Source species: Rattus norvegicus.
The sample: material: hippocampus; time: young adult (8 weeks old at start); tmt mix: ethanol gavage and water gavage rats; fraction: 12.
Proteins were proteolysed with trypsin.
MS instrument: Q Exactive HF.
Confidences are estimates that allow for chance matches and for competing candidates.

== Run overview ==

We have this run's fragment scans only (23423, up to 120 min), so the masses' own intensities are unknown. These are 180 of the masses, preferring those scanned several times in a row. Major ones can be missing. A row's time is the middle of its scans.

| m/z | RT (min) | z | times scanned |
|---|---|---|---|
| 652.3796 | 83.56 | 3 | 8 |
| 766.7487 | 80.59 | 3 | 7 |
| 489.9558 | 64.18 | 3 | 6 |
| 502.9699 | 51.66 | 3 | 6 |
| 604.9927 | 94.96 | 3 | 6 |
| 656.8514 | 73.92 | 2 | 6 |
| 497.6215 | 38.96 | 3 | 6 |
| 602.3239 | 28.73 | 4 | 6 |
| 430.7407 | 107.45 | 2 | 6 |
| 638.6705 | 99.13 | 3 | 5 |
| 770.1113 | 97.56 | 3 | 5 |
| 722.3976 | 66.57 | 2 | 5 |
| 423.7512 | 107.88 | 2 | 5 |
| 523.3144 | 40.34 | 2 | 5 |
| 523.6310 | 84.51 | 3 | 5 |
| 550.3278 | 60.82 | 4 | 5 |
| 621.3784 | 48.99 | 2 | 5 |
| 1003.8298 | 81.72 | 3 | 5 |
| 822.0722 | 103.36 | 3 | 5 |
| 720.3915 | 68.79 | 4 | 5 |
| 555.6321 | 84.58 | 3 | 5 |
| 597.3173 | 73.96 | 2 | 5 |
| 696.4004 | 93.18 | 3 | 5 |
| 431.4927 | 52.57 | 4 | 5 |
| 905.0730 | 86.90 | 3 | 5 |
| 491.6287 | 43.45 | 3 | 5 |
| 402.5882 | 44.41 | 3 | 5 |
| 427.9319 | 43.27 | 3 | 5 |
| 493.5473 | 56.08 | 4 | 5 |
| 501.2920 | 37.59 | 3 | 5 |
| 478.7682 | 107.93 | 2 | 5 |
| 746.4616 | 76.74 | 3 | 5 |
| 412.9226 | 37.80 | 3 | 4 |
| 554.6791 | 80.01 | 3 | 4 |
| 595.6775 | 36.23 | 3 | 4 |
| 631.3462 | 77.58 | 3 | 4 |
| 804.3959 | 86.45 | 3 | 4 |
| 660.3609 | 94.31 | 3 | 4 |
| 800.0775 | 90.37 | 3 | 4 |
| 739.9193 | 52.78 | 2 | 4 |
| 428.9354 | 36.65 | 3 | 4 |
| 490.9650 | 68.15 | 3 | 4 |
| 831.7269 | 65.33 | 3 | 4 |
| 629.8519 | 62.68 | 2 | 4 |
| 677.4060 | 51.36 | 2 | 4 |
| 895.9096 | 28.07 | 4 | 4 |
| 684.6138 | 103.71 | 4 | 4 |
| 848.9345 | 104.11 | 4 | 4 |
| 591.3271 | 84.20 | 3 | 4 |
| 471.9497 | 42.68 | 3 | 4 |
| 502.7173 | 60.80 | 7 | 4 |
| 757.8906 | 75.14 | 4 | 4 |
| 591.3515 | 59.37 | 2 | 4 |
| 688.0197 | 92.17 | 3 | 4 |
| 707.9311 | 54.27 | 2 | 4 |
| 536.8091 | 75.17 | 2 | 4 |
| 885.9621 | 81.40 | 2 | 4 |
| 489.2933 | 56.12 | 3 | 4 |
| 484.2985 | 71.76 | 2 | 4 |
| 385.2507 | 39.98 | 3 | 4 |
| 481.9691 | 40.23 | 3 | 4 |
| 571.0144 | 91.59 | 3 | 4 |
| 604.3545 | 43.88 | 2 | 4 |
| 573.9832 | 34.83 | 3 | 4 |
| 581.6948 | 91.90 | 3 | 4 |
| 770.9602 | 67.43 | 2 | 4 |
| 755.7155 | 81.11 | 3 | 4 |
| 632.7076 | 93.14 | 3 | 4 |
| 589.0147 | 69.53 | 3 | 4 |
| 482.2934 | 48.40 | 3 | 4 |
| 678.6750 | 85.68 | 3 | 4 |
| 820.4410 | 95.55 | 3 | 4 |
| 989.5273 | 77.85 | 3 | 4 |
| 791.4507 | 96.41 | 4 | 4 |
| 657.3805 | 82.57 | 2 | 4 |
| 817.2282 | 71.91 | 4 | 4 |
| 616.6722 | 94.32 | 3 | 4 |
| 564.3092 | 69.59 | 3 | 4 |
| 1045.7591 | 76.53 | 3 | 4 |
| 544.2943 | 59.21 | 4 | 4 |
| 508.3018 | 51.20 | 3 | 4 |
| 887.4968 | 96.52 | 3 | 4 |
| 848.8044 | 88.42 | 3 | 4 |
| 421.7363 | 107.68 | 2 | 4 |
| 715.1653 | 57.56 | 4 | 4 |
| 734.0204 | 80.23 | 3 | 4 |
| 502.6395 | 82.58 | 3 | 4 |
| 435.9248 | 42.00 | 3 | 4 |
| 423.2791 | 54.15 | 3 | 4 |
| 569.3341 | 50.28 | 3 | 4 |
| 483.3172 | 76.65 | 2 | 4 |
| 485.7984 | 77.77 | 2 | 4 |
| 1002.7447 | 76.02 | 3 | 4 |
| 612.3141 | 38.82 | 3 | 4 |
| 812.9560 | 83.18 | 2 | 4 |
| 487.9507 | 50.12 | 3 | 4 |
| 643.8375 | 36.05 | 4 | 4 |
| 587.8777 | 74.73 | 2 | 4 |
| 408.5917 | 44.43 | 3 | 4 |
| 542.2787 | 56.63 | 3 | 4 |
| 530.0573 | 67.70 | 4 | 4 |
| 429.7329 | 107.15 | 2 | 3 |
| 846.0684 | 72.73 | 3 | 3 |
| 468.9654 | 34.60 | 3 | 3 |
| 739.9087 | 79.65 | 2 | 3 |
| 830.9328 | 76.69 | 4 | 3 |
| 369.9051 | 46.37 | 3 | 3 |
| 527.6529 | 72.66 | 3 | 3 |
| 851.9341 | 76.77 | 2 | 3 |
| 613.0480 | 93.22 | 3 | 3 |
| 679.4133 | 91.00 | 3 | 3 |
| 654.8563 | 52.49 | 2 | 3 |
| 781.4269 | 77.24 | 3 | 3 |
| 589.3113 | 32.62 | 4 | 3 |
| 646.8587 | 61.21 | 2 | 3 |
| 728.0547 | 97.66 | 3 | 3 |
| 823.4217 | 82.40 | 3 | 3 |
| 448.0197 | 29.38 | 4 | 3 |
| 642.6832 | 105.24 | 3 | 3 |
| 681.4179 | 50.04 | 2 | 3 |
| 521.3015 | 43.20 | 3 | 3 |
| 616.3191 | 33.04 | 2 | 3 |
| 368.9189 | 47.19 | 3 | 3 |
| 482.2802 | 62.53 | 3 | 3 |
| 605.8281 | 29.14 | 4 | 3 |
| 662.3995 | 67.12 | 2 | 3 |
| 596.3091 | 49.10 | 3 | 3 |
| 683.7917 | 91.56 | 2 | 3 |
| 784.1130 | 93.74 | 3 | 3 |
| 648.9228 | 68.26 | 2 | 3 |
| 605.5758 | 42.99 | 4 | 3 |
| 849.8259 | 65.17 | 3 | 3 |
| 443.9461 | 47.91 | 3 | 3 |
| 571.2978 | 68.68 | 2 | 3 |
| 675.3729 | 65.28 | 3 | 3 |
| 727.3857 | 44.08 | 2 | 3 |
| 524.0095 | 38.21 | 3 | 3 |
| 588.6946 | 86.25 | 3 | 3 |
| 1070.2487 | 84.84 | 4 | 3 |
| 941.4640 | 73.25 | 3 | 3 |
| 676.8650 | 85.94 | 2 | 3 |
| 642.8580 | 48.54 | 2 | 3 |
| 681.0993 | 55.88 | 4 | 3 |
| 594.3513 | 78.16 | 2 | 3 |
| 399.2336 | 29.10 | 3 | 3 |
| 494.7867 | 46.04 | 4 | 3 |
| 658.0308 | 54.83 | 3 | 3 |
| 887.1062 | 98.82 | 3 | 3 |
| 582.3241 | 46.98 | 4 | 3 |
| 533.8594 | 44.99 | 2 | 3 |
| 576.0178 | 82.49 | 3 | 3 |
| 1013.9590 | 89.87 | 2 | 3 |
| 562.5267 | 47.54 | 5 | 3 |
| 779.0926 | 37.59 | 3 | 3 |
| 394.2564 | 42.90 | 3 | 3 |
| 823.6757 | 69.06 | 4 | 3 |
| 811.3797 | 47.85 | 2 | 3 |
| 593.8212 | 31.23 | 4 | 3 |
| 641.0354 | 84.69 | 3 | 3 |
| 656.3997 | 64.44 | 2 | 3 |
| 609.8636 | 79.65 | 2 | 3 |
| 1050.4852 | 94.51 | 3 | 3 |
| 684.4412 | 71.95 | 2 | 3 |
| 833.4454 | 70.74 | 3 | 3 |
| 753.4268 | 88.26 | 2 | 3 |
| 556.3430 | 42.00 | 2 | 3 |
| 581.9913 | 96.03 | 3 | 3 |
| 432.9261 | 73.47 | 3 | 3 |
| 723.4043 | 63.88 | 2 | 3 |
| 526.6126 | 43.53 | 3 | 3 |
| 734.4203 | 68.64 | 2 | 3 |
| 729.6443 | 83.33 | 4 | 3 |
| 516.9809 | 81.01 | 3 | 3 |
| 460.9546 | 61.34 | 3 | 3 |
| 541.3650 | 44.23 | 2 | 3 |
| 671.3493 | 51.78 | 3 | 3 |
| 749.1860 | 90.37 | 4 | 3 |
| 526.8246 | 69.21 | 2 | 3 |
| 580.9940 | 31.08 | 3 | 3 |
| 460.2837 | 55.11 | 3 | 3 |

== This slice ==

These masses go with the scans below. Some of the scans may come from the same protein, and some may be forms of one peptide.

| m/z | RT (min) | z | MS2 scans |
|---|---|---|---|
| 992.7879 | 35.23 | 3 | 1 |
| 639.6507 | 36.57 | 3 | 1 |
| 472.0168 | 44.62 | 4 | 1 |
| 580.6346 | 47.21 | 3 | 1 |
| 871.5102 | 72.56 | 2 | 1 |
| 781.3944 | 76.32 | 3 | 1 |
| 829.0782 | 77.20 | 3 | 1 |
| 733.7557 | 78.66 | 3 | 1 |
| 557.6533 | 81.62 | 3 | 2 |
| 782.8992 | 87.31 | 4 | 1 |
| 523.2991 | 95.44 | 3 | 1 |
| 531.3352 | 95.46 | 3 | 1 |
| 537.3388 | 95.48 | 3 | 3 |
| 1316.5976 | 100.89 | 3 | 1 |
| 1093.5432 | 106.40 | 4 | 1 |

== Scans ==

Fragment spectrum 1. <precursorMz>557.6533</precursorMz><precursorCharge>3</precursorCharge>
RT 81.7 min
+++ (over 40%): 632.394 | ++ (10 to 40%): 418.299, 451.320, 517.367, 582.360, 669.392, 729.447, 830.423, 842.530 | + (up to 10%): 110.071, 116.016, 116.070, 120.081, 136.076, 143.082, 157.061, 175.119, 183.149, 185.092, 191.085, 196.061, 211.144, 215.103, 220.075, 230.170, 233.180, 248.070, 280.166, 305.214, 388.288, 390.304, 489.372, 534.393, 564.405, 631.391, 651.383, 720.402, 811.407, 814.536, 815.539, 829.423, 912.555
Sequence: (tmtpro)-LVDPLC(cam)SMK(tmtpro) (very high, 99%)
From: Glucosamine-6-phosphate isomerase (Gnpda2, F7FL82)
Annotation: 183.149 is internal-PL-CO; 211.144 is internal-PL; 215.103 is internal-VD; 220.075 is internal-C(cam)S-CO; 248.070 is internal-C(cam)S; 305.214 is intact tag; 390.304 is a1; 418.299 is b1; 451.320 is y1; 489.372 is a2; 517.367 is b2; 582.360 is y2; 632.394 is b3; 651.383 is y3-H2O; 669.392 is y3; 729.447 is b4; 811.407 is y4-H2O; 814.536 is a5; 829.423 is y4; 842.530 is b5

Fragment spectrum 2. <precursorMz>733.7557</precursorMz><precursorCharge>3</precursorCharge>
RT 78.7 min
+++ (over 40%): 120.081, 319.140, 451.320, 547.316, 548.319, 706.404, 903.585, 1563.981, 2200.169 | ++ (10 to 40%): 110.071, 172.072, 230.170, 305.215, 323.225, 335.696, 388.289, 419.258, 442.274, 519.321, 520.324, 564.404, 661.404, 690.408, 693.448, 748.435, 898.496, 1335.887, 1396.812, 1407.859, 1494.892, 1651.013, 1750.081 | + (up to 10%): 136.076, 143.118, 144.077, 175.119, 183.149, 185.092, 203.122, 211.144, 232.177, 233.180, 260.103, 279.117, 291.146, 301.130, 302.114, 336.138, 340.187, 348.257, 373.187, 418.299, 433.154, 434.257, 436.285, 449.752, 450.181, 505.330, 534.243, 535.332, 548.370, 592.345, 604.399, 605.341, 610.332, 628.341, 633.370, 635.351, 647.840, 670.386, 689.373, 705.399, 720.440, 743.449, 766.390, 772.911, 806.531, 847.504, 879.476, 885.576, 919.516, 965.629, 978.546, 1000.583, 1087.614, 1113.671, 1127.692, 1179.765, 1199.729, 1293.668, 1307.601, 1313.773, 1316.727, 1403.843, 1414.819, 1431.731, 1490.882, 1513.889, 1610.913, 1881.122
Sequence: NGFMVSPMK(tmtpro)PLEIK(tmtpro) (very high, 99%)
From: dipeptidyl-peptidase IV (Dpp9, A0A8I6GBE0)
Annotation: 120.081 is F immonium; 144.077 is a2; 172.072 is b2; 291.146 is a3; 301.130 is b3-H2O; 302.114 is b3-NH3; 305.215 is intact tag; 319.140 is b3; 336.138 is internal-GFM; 340.187 is internal-PLE; 433.154 is b4-NH3; 450.181 is b4; 451.320 is y1; 564.404 is y2; 661.404 is internal-PMK(tmtpro); 693.448 is y3; 748.435 is internal-SPMK(tmtpro); 806.531 is y4; 885.576 is y5-H2O; 903.585 is y5; 1000.583 is internal-PMK(tmtpro)PLE; 1335.887 is y6; 1563.981 is y8; 1651.013 is y9; 1750.081 is y10; 1881.122 is y11

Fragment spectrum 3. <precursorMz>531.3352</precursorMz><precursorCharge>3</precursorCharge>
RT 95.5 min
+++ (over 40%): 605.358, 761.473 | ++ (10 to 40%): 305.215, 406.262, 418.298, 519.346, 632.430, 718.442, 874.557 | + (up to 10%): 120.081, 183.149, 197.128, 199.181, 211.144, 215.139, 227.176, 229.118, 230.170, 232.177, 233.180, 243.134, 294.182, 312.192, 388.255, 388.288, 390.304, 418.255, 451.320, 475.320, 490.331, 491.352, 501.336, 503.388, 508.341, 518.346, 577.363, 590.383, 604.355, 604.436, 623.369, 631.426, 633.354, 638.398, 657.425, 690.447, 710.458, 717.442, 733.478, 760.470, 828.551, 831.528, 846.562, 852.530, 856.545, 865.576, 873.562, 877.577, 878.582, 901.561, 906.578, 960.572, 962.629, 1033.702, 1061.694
Sequence: unassigned

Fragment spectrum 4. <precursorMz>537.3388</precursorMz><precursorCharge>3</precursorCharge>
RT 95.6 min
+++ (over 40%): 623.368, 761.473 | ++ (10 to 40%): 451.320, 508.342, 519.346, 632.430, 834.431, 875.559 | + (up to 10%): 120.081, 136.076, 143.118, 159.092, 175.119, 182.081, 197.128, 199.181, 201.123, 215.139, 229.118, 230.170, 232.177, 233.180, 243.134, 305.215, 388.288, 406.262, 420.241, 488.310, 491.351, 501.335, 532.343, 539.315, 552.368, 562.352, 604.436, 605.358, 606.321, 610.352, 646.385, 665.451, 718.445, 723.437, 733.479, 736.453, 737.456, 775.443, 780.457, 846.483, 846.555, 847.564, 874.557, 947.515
Sequence: (tmtpro)-TLLEILDGK(tmtpro) (very high, 99%)
From: Homer protein homolog 1 (Homer1, Q9Z214)
Annotation: 201.123 is internal-LD-CO; 215.139 is internal-LE-CO; 229.118 is internal-LD; 243.134 is internal-LE; 305.215 is intact tag; 406.262 is b1; 451.320 is y1; 491.351 is a2; 501.335 is b2-H2O; 508.342 is y2; 519.346 is b2; 604.436 is a3; 605.358 is y3-H2O; 623.368 is y3; 632.430 is b3; 718.445 is y4-H2O; 733.479 is a4; 736.453 is y4; 761.473 is b4; 874.557 is b5

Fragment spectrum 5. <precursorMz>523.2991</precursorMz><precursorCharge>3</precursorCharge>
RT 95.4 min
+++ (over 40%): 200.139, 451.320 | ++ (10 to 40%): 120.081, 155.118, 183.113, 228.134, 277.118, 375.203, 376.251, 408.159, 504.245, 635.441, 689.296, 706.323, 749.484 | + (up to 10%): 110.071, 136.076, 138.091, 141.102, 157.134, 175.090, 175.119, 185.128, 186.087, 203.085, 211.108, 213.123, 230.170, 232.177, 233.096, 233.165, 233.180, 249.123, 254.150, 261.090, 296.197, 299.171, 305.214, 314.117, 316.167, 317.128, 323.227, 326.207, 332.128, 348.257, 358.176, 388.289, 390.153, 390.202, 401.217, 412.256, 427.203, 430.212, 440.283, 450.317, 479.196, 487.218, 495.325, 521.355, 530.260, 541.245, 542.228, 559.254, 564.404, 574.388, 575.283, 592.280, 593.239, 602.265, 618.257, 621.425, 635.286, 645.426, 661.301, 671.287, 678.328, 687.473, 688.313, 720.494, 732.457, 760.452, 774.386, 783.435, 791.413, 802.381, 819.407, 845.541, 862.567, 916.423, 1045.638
Sequence: NLFEMAINLAK(tmtpro) (very high, 98%)
From: Vacuolar protein sorting-associated protein 11 homolog (Vps11, D3ZTB4)
Annotation: 120.081 is F immonium; 157.134 is internal-AI-CO; 175.090 is internal-MA-CO; 185.128 is internal-AI; 200.139 is a2; 203.085 is internal-MA; 211.108 is b2-NH3; 228.134 is b2; 233.096 is internal-EM-CO; 249.123 is internal-FE-CO; 261.090 is internal-EM; 277.118 is internal-FE; 299.171 is internal-AIN; 305.214 is intact tag; 314.117 is internal-EMA-H2O; 316.167 is internal-MAI; 332.128 is internal-EMA; 358.176 is b3-NH3; 375.203 is b3; 390.202 is internal-LFE; 408.159 is internal-FEM; 412.256 is internal-AINL; 430.212 is internal-MAIN; 451.320 is y1; 479.196 is internal-FEMA; 487.218 is b4-NH3; 504.245 is b4; 618.257 is b5-NH3; 635.286 is b5; 635.441 is y3; 678.328 is a6; 688.313 is b6-H2O; 689.296 is b6-NH3; 706.323 is b6; 732.457 is y4-NH3; 749.484 is y4; 791.413 is a7; 802.381 is b7-NH3; 819.407 is b7; 845.541 is y5-NH3; 862.567 is y5; 916.423 is b8-NH3

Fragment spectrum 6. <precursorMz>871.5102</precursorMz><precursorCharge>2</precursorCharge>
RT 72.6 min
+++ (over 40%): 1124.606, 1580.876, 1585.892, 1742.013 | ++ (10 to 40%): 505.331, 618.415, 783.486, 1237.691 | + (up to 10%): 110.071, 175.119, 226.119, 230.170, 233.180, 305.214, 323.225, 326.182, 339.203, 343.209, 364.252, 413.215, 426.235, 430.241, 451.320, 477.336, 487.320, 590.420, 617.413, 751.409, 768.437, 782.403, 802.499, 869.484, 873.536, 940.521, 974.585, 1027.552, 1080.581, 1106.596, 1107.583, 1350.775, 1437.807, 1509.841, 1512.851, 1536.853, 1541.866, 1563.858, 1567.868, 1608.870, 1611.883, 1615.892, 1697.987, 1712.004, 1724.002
Sequence: (tmtpro)-SLIPSATPQLSPAR (very high, 99%)
From: Proline rich 36 (Prr36, D3ZUH5)
Annotation: 175.119 is y1; 226.119 is internal-PQ; 305.214 is intact tag; 326.182 is y3-NH3; 339.203 is internal-PQL; 343.209 is y3; 364.252 is a1; 413.215 is y4-NH3; 426.235 is internal-PQLS; 430.241 is y4; 477.336 is a2; 487.320 is b2-H2O; 505.331 is b2; 590.420 is a3; 618.415 is b3; 751.409 is y7-NH3; 768.437 is y7; 802.499 is b5; 869.484 is y8; 873.536 is b6; 940.521 is y9; 974.585 is b7; 1027.552 is y10; 1106.596 is y11-H2O; 1107.583 is y11-NH3; 1124.606 is y11; 1237.691 is y12; 1350.775 is y13; 1742.013 is precursor

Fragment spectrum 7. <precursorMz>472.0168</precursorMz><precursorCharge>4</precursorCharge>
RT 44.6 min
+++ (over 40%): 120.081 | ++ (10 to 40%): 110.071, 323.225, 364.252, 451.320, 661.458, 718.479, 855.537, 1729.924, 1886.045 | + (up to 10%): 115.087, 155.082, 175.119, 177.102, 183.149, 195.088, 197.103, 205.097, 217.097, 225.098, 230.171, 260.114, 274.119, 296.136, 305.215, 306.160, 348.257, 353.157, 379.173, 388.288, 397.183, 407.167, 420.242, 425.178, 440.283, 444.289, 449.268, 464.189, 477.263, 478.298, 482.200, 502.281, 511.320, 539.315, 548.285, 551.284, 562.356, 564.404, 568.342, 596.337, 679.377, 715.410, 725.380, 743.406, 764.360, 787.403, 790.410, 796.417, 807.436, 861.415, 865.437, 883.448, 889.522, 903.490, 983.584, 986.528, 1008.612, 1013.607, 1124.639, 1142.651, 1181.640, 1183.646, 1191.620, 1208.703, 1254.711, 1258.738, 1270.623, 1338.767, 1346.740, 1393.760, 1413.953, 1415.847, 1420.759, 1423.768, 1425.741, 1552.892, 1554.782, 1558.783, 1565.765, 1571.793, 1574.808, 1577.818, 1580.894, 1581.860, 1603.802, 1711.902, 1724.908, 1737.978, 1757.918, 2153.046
Sequence: (tmtpro)-FSGFEASHGPIK(tmtpro) (very high, 99%)
From: protein-tyrosine-phosphatase (Ptprj, A0A0G2JXZ9)
Annotation: 110.071 is H immonium; 120.081 is F immonium; 155.082 is internal-GP; 177.102 is internal-GF-CO; 195.088 is internal-HG; 197.103 is internal-SH-CO; 205.097 is internal-GF; 225.098 is internal-SH; 296.136 is internal-ASH; 305.215 is intact tag; 353.157 is internal-ASHG; 379.173 is internal-SHGP; 425.178 is internal-EASH; 451.320 is y1; 511.320 is a2; 539.315 is b2; 564.404 is y2; 568.342 is a3; 596.337 is b3; 661.458 is y3; 715.410 is a4; 718.479 is y4; 743.406 is b4; 855.537 is y5; 1013.607 is y7; 1124.639 is y8-H2O; 1142.651 is y8; 1346.740 is y10

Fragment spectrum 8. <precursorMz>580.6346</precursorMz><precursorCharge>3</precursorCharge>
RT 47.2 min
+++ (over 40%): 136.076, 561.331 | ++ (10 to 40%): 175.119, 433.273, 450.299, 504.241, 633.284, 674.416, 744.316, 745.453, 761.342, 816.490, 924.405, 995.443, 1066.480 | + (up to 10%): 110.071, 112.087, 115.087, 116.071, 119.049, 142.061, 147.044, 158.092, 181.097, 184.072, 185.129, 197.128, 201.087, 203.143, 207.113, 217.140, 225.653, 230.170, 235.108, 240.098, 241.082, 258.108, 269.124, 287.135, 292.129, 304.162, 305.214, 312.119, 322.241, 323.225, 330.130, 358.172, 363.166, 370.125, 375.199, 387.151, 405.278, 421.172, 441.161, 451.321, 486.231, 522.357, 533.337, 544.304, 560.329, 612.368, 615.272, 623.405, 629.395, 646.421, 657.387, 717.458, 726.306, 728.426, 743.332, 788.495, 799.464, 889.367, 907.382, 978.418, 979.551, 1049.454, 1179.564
Sequence: (tmtpro)-QQLAAYQEEAER (very high, 99%)
From: Homer protein homolog 1 (Homer1, Q9Z214)
Annotation: 112.087 is R-NH3 immonium; 136.076 is Y immonium; 158.092 is y1-NH3; 175.119 is y1; 185.129 is internal-LA; 201.087 is internal-EA; 207.113 is internal-AY-CO; 235.108 is internal-AY; 240.098 is internal-QE-H2O; 258.108 is internal-QE; 287.135 is y2-NH3; 292.129 is internal-YQ; 304.162 is y2; 305.214 is intact tag; 312.119 is internal-EEA-H2O; 330.130 is internal-EEA; 358.172 is y3-NH3; 363.166 is internal-AYQ; 375.199 is y3; 387.151 is internal-QEE; 405.278 is a1; 421.172 is internal-YQE; 433.273 is b1; 486.231 is y4-H2O; 504.241 is y4; 533.337 is a2; 544.304 is b2-NH3; 561.331 is b2; 615.272 is y5-H2O; 633.284 is y5; 646.421 is a3; 657.387 is b3-NH3; 674.416 is b3; 717.458 is a4; 728.426 is b4-NH3; 743.332 is y6-H2O; 744.316 is y6-NH3; 745.453 is b4; 761.342 is y6; 788.495 is a5; 799.464 is b5-NH3; 816.490 is b5; 907.382 is y7-NH3; 924.405 is y7; 978.418 is y8-NH3; 979.551 is b6; 995.443 is y8; 1049.454 is y9-NH3; 1066.480 is y9; 1179.564 is y10

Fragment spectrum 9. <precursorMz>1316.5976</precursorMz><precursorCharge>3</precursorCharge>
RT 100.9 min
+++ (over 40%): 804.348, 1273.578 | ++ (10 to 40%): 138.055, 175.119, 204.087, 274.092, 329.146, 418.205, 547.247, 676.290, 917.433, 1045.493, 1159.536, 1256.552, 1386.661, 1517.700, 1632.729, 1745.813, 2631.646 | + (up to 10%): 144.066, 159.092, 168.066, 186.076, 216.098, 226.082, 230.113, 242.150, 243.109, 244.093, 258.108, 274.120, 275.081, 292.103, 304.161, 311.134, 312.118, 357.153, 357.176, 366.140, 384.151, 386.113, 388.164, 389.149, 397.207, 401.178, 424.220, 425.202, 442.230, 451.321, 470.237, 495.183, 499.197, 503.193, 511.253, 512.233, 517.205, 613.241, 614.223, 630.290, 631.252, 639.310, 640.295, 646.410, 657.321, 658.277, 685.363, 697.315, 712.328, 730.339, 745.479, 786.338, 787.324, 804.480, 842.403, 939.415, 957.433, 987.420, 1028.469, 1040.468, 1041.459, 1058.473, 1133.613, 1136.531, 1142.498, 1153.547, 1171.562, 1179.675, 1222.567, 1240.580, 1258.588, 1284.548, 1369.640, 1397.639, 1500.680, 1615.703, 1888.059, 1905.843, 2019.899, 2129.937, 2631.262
Sequence: QEALSQGQDTLSWNEIQNC(cam)IDMINNQIQEENER (very high, 99%)
From: IQ motif containing GTPase activating protein 2 (Iqgap2, A0A8I6AM38)
Annotation: 159.092 is W immonium; 175.119 is y1; 216.098 is internal-SQ; 230.113 is a2; 242.150 is internal-IQ; 243.109 is internal-QN; 244.093 is internal-QD; 258.108 is b2; 274.120 is internal-SW; 275.081 is internal-NC(cam); 304.161 is y2; 311.134 is b3-H2O; 312.118 is b3-NH3; 329.146 is b3; 357.153 is internal-NNQ; 357.176 is internal-NEI; 388.164 is internal-SWN; 389.149 is internal-C(cam)ID; 401.178 is y3-NH3; 418.205 is y3; 424.220 is b4-H2O; 425.202 is b4-NH3; 442.230 is b4; 470.237 is internal-INNQ; 503.193 is internal-NC(cam)ID; 511.253 is b5-H2O; 512.233 is b5-NH3; 517.205 is internal-SWNE; 547.247 is y4; 639.310 is b6-H2O; 640.295 is b6-NH3; 657.321 is b6; 658.277 is y5-H2O; 676.290 is y5; 697.315 is b7-NH3; 786.338 is y6-H2O; 787.324 is y6-NH3; 804.348 is y6; 842.403 is b8; 917.433 is y7; 939.415 is b9-H2O; 957.433 is b9; 1028.469 is y8-NH3; 1040.468 is b10-H2O; 1045.493 is y8; 1058.473 is b10; 1142.498 is y9-NH3; 1153.547 is b11-H2O; 1159.536 is y9; 1171.562 is b11; 1240.580 is b12-H2O; 1256.552 is y10-NH3; 1258.588 is b12; 1273.578 is y10; 1369.640 is y11-NH3; 1386.661 is y11; 1500.680 is y12-NH3; 1517.700 is y12; 1615.703 is y13-NH3; 1632.729 is y13; 1745.813 is y14; 1905.843 is y15; 2019.899 is y16; 2129.937 is y17-H2O

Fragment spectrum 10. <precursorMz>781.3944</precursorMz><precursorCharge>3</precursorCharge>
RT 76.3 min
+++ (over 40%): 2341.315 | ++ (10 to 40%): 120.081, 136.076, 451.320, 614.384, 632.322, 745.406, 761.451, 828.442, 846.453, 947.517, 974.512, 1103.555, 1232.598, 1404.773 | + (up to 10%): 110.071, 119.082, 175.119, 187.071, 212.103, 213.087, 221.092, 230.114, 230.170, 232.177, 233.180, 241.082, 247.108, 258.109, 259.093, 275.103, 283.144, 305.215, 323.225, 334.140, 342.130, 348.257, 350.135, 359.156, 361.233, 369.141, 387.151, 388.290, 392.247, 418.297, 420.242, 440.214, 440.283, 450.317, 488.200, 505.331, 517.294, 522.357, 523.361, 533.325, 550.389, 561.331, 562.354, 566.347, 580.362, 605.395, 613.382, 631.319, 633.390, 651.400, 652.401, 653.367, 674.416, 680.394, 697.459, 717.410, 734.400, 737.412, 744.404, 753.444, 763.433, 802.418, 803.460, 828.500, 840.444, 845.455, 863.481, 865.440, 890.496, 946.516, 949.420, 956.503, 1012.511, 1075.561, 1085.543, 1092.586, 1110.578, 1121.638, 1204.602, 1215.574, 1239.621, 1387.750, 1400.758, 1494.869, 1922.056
Sequence: (tmtpro)-PDDITQEEYGEFYK(tmtpro) (very high, 98%)
From: Heat shock protein HSP 90-beta (Hsp90ab1, P34058)
Annotation: 120.081 is F immonium; 136.076 is Y immonium; 187.071 is internal-GE; 212.103 is internal-TQ-H2O; 221.092 is internal-YG; 230.114 is internal-TQ; 241.082 is internal-EE-H2O; 258.109 is internal-QE; 259.093 is internal-EE; 305.215 is intact tag; 334.140 is internal-GEF; 350.135 is internal-EYG; 359.156 is internal-TQE; 369.141 is internal-QEE-H2O; 387.151 is internal-QEE; 451.320 is y1; 488.200 is internal-TQEE; 517.294 is b2; 614.384 is y2; 632.322 is b3; 717.410 is a4; 745.406 is b4; 761.451 is y3; 828.442 is b5-H2O; 846.453 is b5; 890.496 is y4; 946.516 is a6; 947.517 is y5; 956.503 is b6-H2O; 974.512 is b6; 1075.561 is a7; 1085.543 is b7-H2O; 1103.555 is b7; 1110.578 is y6; 1204.602 is a8; 1215.574 is b8-NH3; 1232.598 is b8; 1239.621 is y7

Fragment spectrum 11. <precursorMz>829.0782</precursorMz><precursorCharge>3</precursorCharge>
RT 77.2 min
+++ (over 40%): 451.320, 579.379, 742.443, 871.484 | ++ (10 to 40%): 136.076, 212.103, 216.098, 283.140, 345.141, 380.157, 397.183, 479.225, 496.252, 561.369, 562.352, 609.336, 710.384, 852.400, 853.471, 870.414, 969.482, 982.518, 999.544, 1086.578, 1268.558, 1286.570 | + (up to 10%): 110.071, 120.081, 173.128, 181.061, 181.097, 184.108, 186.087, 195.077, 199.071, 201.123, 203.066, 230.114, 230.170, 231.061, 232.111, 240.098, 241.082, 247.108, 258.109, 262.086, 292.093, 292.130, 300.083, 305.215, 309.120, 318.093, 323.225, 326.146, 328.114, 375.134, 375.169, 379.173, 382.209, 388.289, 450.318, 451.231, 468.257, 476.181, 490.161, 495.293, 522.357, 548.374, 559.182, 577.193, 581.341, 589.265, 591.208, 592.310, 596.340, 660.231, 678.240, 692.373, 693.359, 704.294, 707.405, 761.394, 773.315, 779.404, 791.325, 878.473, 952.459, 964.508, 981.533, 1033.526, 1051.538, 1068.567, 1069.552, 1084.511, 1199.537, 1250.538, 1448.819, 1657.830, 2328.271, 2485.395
Sequence: NPNAVLTC(cam)VDDSLSQEYQK(tmtpro) (very high, 99%)
From: IQ motif containing GTPase activating protein 2 (Iqgap2, A0A8I6AM38)
Annotation: 136.076 is Y immonium; 173.128 is internal-SL-CO; 184.108 is a2; 186.087 is internal-NA; 195.077 is b2-NH3; 201.123 is internal-SL; 203.066 is internal-DS; 212.103 is b2; 216.098 is internal-SQ; 230.114 is internal-QE-CO; 231.061 is internal-DD; 240.098 is internal-QE-H2O; 258.109 is internal-QE; 262.086 is internal-TC(cam); 283.140 is internal-PNA; 292.130 is internal-YQ; 300.083 is internal-DDS-H2O; 305.215 is intact tag; 309.120 is b3-NH3; 318.093 is internal-DDS; 326.146 is b3; 345.141 is internal-SQE; 375.134 is internal-C(cam)VD; 375.169 is internal-LTC(cam); 379.173 is b4-H2O; 380.157 is b4-NH3; 382.209 is internal-PNAV; 397.183 is b4; 451.320 is y1; 468.257 is a5; 476.181 is internal-TC(cam)VD; 479.225 is b5-NH3; 490.161 is internal-C(cam)VDD; 495.293 is internal-PNAVL; 496.252 is b5; 561.369 is y2-H2O; 562.352 is y2-NH3; 579.379 is y2; 581.341 is a6; 592.310 is b6-NH3; 596.340 is internal-PNAVLT; 609.336 is b6; 692.373 is b7-H2O; 693.359 is b7-NH3; 710.384 is b7; 742.443 is y3; 852.400 is b8-H2O; 853.471 is y4-H2O; 870.414 is b8; 871.484 is y4; 952.459 is b9-NH3; 969.482 is b9; 981.533 is y5-H2O; 982.518 is y5-NH3; 999.544 is y5; 1068.567 is y6-H2O; 1069.552 is y6-NH3; 1084.511 is b10; 1086.578 is y6; 1199.537 is b11; 1268.558 is b12-H2O; 1286.570 is b12

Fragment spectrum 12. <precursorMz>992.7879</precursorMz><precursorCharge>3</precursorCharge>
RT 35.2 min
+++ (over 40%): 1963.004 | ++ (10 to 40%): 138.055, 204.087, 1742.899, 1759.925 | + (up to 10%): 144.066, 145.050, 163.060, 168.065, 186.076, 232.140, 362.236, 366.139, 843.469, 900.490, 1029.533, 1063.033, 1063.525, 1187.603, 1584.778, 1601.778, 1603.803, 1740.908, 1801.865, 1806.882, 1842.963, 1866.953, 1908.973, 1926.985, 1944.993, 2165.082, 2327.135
Sequence: (tmtpro)-GPN(HexNAc2Hex5)GTEGPSQTVVGR (high, 90%)
From: protein-tyrosine-phosphatase (Ptprj, A0A0G2JXZ9)
Annotation: 138.055 is HexNAc fragment; 144.066 is HexNAc fragment; 168.065 is HexNAc-2H2O; 186.076 is HexNAc-H2O; 204.087 is HexNAc; 232.140 is y2; 362.236 is b1; 366.139 is HexHexNAc; 843.469 is y8; 900.490 is y9; 1029.533 is y10; 1187.603 is y12; 1759.925 is Y0; 1963.004 is Y1

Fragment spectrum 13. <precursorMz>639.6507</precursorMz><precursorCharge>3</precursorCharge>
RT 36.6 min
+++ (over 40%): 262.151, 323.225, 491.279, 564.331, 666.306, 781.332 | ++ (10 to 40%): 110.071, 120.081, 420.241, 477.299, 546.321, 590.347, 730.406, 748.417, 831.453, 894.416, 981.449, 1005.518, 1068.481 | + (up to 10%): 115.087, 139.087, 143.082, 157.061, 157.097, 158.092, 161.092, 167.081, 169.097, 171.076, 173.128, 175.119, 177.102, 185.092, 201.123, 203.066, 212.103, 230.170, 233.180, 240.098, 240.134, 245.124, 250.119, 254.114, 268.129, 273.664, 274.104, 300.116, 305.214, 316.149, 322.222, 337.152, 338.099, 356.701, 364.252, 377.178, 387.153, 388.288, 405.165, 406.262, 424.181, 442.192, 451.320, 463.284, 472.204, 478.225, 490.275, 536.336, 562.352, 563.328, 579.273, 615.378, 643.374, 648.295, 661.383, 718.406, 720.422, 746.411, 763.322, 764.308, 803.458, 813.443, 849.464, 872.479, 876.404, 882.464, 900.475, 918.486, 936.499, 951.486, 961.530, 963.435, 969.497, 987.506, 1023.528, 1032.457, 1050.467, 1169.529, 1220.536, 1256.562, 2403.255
Sequence: (tmtpro)-TASPSTSSIDSTTDSR (very high, 99%)
From: Arf-GAP with coiled-coil, ANK repeat and PH domain-containing protein (Acap3, A0A8I6A5L6)
Annotation: 157.097 is internal-SP-CO; 158.092 is y1-NH3; 167.081 is internal-SP-H2O; 173.128 is internal-SI-CO; 175.119 is y1; 185.092 is internal-SP; 201.123 is internal-SI; 203.066 is internal-DS; 245.124 is y2-NH3; 262.151 is y2; 305.214 is intact tag; 316.149 is internal-SID; 377.178 is y3; 405.165 is internal-DSTT; 406.262 is b1; 477.299 is b2; 478.225 is y4; 536.336 is a3; 546.321 is b3-H2O; 564.331 is b3; 579.273 is y5; 643.374 is b4-H2O; 648.295 is y6-H2O; 661.383 is b4; 666.306 is y6; 720.422 is a5; 730.406 is b5-H2O; 748.417 is b5; 763.322 is y7-H2O; 764.308 is y7-NH3; 781.332 is y7; 831.453 is b6-H2O; 849.464 is b6; 876.404 is y8-H2O; 894.416 is y8; 918.486 is b7-H2O; 936.499 is b7; 963.435 is y9-H2O; 981.449 is y9; 1005.518 is b8-H2O; 1023.528 is b8; 1050.467 is y10-H2O; 1068.481 is y10; 1169.529 is y11; 1256.562 is y12

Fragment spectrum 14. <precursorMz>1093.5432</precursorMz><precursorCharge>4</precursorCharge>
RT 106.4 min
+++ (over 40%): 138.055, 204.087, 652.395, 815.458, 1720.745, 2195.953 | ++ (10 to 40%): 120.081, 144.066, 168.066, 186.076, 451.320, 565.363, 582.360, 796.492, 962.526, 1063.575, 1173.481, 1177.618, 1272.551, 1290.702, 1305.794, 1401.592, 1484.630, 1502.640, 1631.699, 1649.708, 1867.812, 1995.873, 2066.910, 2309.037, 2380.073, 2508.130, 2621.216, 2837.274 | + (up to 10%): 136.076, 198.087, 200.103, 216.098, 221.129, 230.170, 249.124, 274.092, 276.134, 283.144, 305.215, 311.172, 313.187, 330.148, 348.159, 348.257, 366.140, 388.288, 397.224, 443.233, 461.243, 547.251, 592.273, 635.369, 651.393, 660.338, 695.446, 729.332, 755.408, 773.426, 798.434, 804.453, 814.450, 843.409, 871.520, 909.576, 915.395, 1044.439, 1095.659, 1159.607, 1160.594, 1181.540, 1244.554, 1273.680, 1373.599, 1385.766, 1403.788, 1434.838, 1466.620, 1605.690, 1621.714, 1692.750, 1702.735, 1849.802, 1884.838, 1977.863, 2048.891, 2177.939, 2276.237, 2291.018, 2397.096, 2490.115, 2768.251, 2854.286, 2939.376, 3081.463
Sequence: EPEVHHGEEEVETFAFQAEIAQLM(ox)SLIINTFYSNK(tmtpro) (moderate, 75%)
Annotation: 120.081 is F immonium; 136.076 is Y immonium; 198.087 is internal-NT-H2O; 200.103 is internal-QA; 216.098 is internal-NT; 221.129 is internal-TF-CO; 249.124 is internal-TF; 276.134 is internal-FQ; 305.215 is intact tag; 313.187 is internal-IAQ; 330.148 is internal-LM(ox)S-H2O; 348.159 is internal-LM(ox)S; 451.320 is y1; 461.243 is internal-LM(ox)SL; 565.363 is y2; 592.273 is b5; 635.369 is y3-NH3; 652.395 is y3; 729.332 is b6; 798.434 is y4-NH3; 815.458 is y4; 915.395 is b8; 962.526 is y5; 1044.439 is b9; 1063.575 is y6; 1159.607 is y7-H2O; 1160.594 is y7-NH3; 1173.481 is b10; 1177.618 is y7; 1181.540 is b21-H2O^2; 1244.554 is a11; 1272.551 is b11; 1273.680 is y8-NH3; 1290.702 is y8; 1373.599 is a12; 1385.766 is y9-H2O; 1401.592 is b12; 1403.788 is y9; 1484.630 is b13-H2O; 1502.640 is b13; 1621.714 is a14; 1631.699 is b14-H2O; 1649.708 is b14; 1692.750 is a15; 1702.735 is b15-H2O; 1720.745 is b15; 1849.802 is b16-H2O; 1867.812 is b16; 1977.863 is b17-H2O; 1995.873 is b17; 2048.891 is b18-H2O; 2066.910 is b18; 2177.939 is b19-H2O; 2195.953 is b19; 2291.018 is b20-H2O; 2309.037 is b20; 2380.073 is b21; 2490.115 is b22-H2O; 2508.130 is b22; 2621.216 is b23; 2768.251 is b24; 2837.274 is b25-H2O; 3081.463 is b27

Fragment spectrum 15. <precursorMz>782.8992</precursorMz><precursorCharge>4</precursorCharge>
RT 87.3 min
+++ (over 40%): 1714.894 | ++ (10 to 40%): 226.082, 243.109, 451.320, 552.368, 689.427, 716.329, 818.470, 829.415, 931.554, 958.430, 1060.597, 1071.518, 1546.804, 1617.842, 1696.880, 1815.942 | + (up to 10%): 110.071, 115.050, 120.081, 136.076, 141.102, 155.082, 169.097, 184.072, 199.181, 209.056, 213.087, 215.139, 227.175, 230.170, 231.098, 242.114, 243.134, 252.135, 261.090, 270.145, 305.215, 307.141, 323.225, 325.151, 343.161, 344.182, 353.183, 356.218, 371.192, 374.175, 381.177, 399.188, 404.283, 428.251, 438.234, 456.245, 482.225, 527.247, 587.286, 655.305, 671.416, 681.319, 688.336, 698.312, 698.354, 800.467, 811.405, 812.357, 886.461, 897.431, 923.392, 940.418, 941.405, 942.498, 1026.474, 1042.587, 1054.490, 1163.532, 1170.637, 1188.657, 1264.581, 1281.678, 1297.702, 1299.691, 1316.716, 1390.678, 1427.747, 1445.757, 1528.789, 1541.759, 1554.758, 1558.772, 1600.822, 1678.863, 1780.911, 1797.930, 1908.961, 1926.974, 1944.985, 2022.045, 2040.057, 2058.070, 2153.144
Sequence: NQPGSTLMEILETPATEQQELEHTK(tmtpro) (very high, 99%)
From: IQ motif containing GTPase activating protein 2 (Iqgap2, A0A8I6AM38)
Annotation: 110.071 is H immonium; 141.102 is internal-PA-CO; 155.082 is internal-PG; 169.097 is internal-PA; 199.181 is internal-IL-CO; 213.087 is internal-ET-H2O; 215.139 is internal-TL; 226.082 is b2-NH3; 227.175 is internal-IL; 231.098 is internal-ET; 242.114 is internal-PGS; 243.109 is b2; 243.134 is internal-EI; 252.135 is internal-TPA-H2O; 261.090 is internal-ME; 270.145 is internal-TPA; 305.215 is intact tag; 343.161 is internal-PGST; 344.182 is internal-LET; 353.183 is internal-QEL-H2O; 356.218 is internal-EIL; 371.192 is internal-QEL; 374.175 is internal-LME; 399.188 is internal-ETPA; 451.320 is y1; 456.245 is internal-PGSTL; 527.247 is internal-PATEQ; 552.368 is y2; 587.286 is internal-PGSTLM; 655.305 is internal-PATEQQ; 671.416 is y3-H2O; 681.319 is b7-NH3; 689.427 is y3; 698.354 is b7; 812.357 is b8-NH3; 818.470 is y4; 931.554 is y5; 940.418 is b9-H2O; 941.405 is b9-NH3; 958.430 is b9; 1042.587 is y6-H2O; 1054.490 is b10-NH3; 1060.597 is y6; 1071.518 is b10; 1170.637 is y7-H2O; 1188.657 is y7; 1299.691 is y8-NH3; 1316.716 is y8; 1427.747 is y9-H2O; 1445.757 is y9; 1528.789 is y10-H2O; 1546.804 is y10; 1600.822 is y11-NH3; 1617.842 is y11; 1696.880 is y12-H2O; 1714.894 is y12; 1797.930 is y13-H2O; 1815.942 is y13; 1926.974 is y14-H2O; 1944.985 is y14; 2040.057 is y15-H2O; 2058.070 is y15; 2153.144 is y16-H2O

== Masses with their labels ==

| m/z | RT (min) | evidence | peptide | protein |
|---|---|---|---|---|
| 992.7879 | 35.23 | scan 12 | (tmtpro)-GPN(HexNAc2Hex5)GTEGPSQTVVGR | Ptprj |
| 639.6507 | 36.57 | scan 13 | (tmtpro)-TASPSTSSIDSTTDSR | Acap3 |
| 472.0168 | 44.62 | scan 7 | (tmtpro)-FSGFEASHGPIK(tmtpro) | Ptprj |
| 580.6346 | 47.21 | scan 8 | (tmtpro)-QQLAAYQEEAER | Homer1 |
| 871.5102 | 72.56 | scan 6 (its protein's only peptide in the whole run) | (tmtpro)-SLIPSATPQLSPAR | Prr36 (rests on one peptide) |
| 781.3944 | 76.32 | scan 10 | (tmtpro)-PDDITQEEYGEFYK(tmtpro) | Hsp90ab1 |
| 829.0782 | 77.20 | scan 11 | NPNAVLTC(cam)VDDSLSQEYQK(tmtpro) | Iqgap2 |
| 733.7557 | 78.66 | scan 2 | NGFMVSPMK(tmtpro)PLEIK(tmtpro) | Dpp9 |
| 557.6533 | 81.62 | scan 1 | (tmtpro)-LVDPLC(cam)SMK(tmtpro) | Gnpda2 |
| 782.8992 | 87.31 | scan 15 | NQPGSTLMEILETPATEQQELEHTK(tmtpro) | Iqgap2 |
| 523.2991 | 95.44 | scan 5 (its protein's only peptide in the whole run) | NLFEMAINLAK(tmtpro) | Vps11 (rests on one peptide) |
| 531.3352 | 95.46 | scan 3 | unknown | - |
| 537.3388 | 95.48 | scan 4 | (tmtpro)-TLLEILDGK(tmtpro) | Homer1 |
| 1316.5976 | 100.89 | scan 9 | QEALSQGQDTLSWNEIQNC(cam)IDMINNQIQEENER | Iqgap2 |
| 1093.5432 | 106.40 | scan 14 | EPEVHHGEEEVETFAFQAEIAQLM(ox)SLIINTFYSNK(tmtpro) (uncertain) | - |

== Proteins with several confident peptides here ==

- Scans 4 and 8: 2 peptides of Homer protein homolog 1 (Homer1, Q9Z214). These scans cover residues 225-236 and 340-348 of its 366 residues.
- Scans 7 and 12: 2 peptides of protein-tyrosine-phosphatase (Ptprj, A0A0G2JXZ9). These scans cover residues 540-554 and 853-864 of its 1353 residues.
- Scans 9, 11 and 15: 3 peptides of IQ motif containing GTPase activating protein 2 (Iqgap2, A0A8I6AM38). These scans cover residues 239-257, 421-453 and 1313-1337 of its 1575 residues.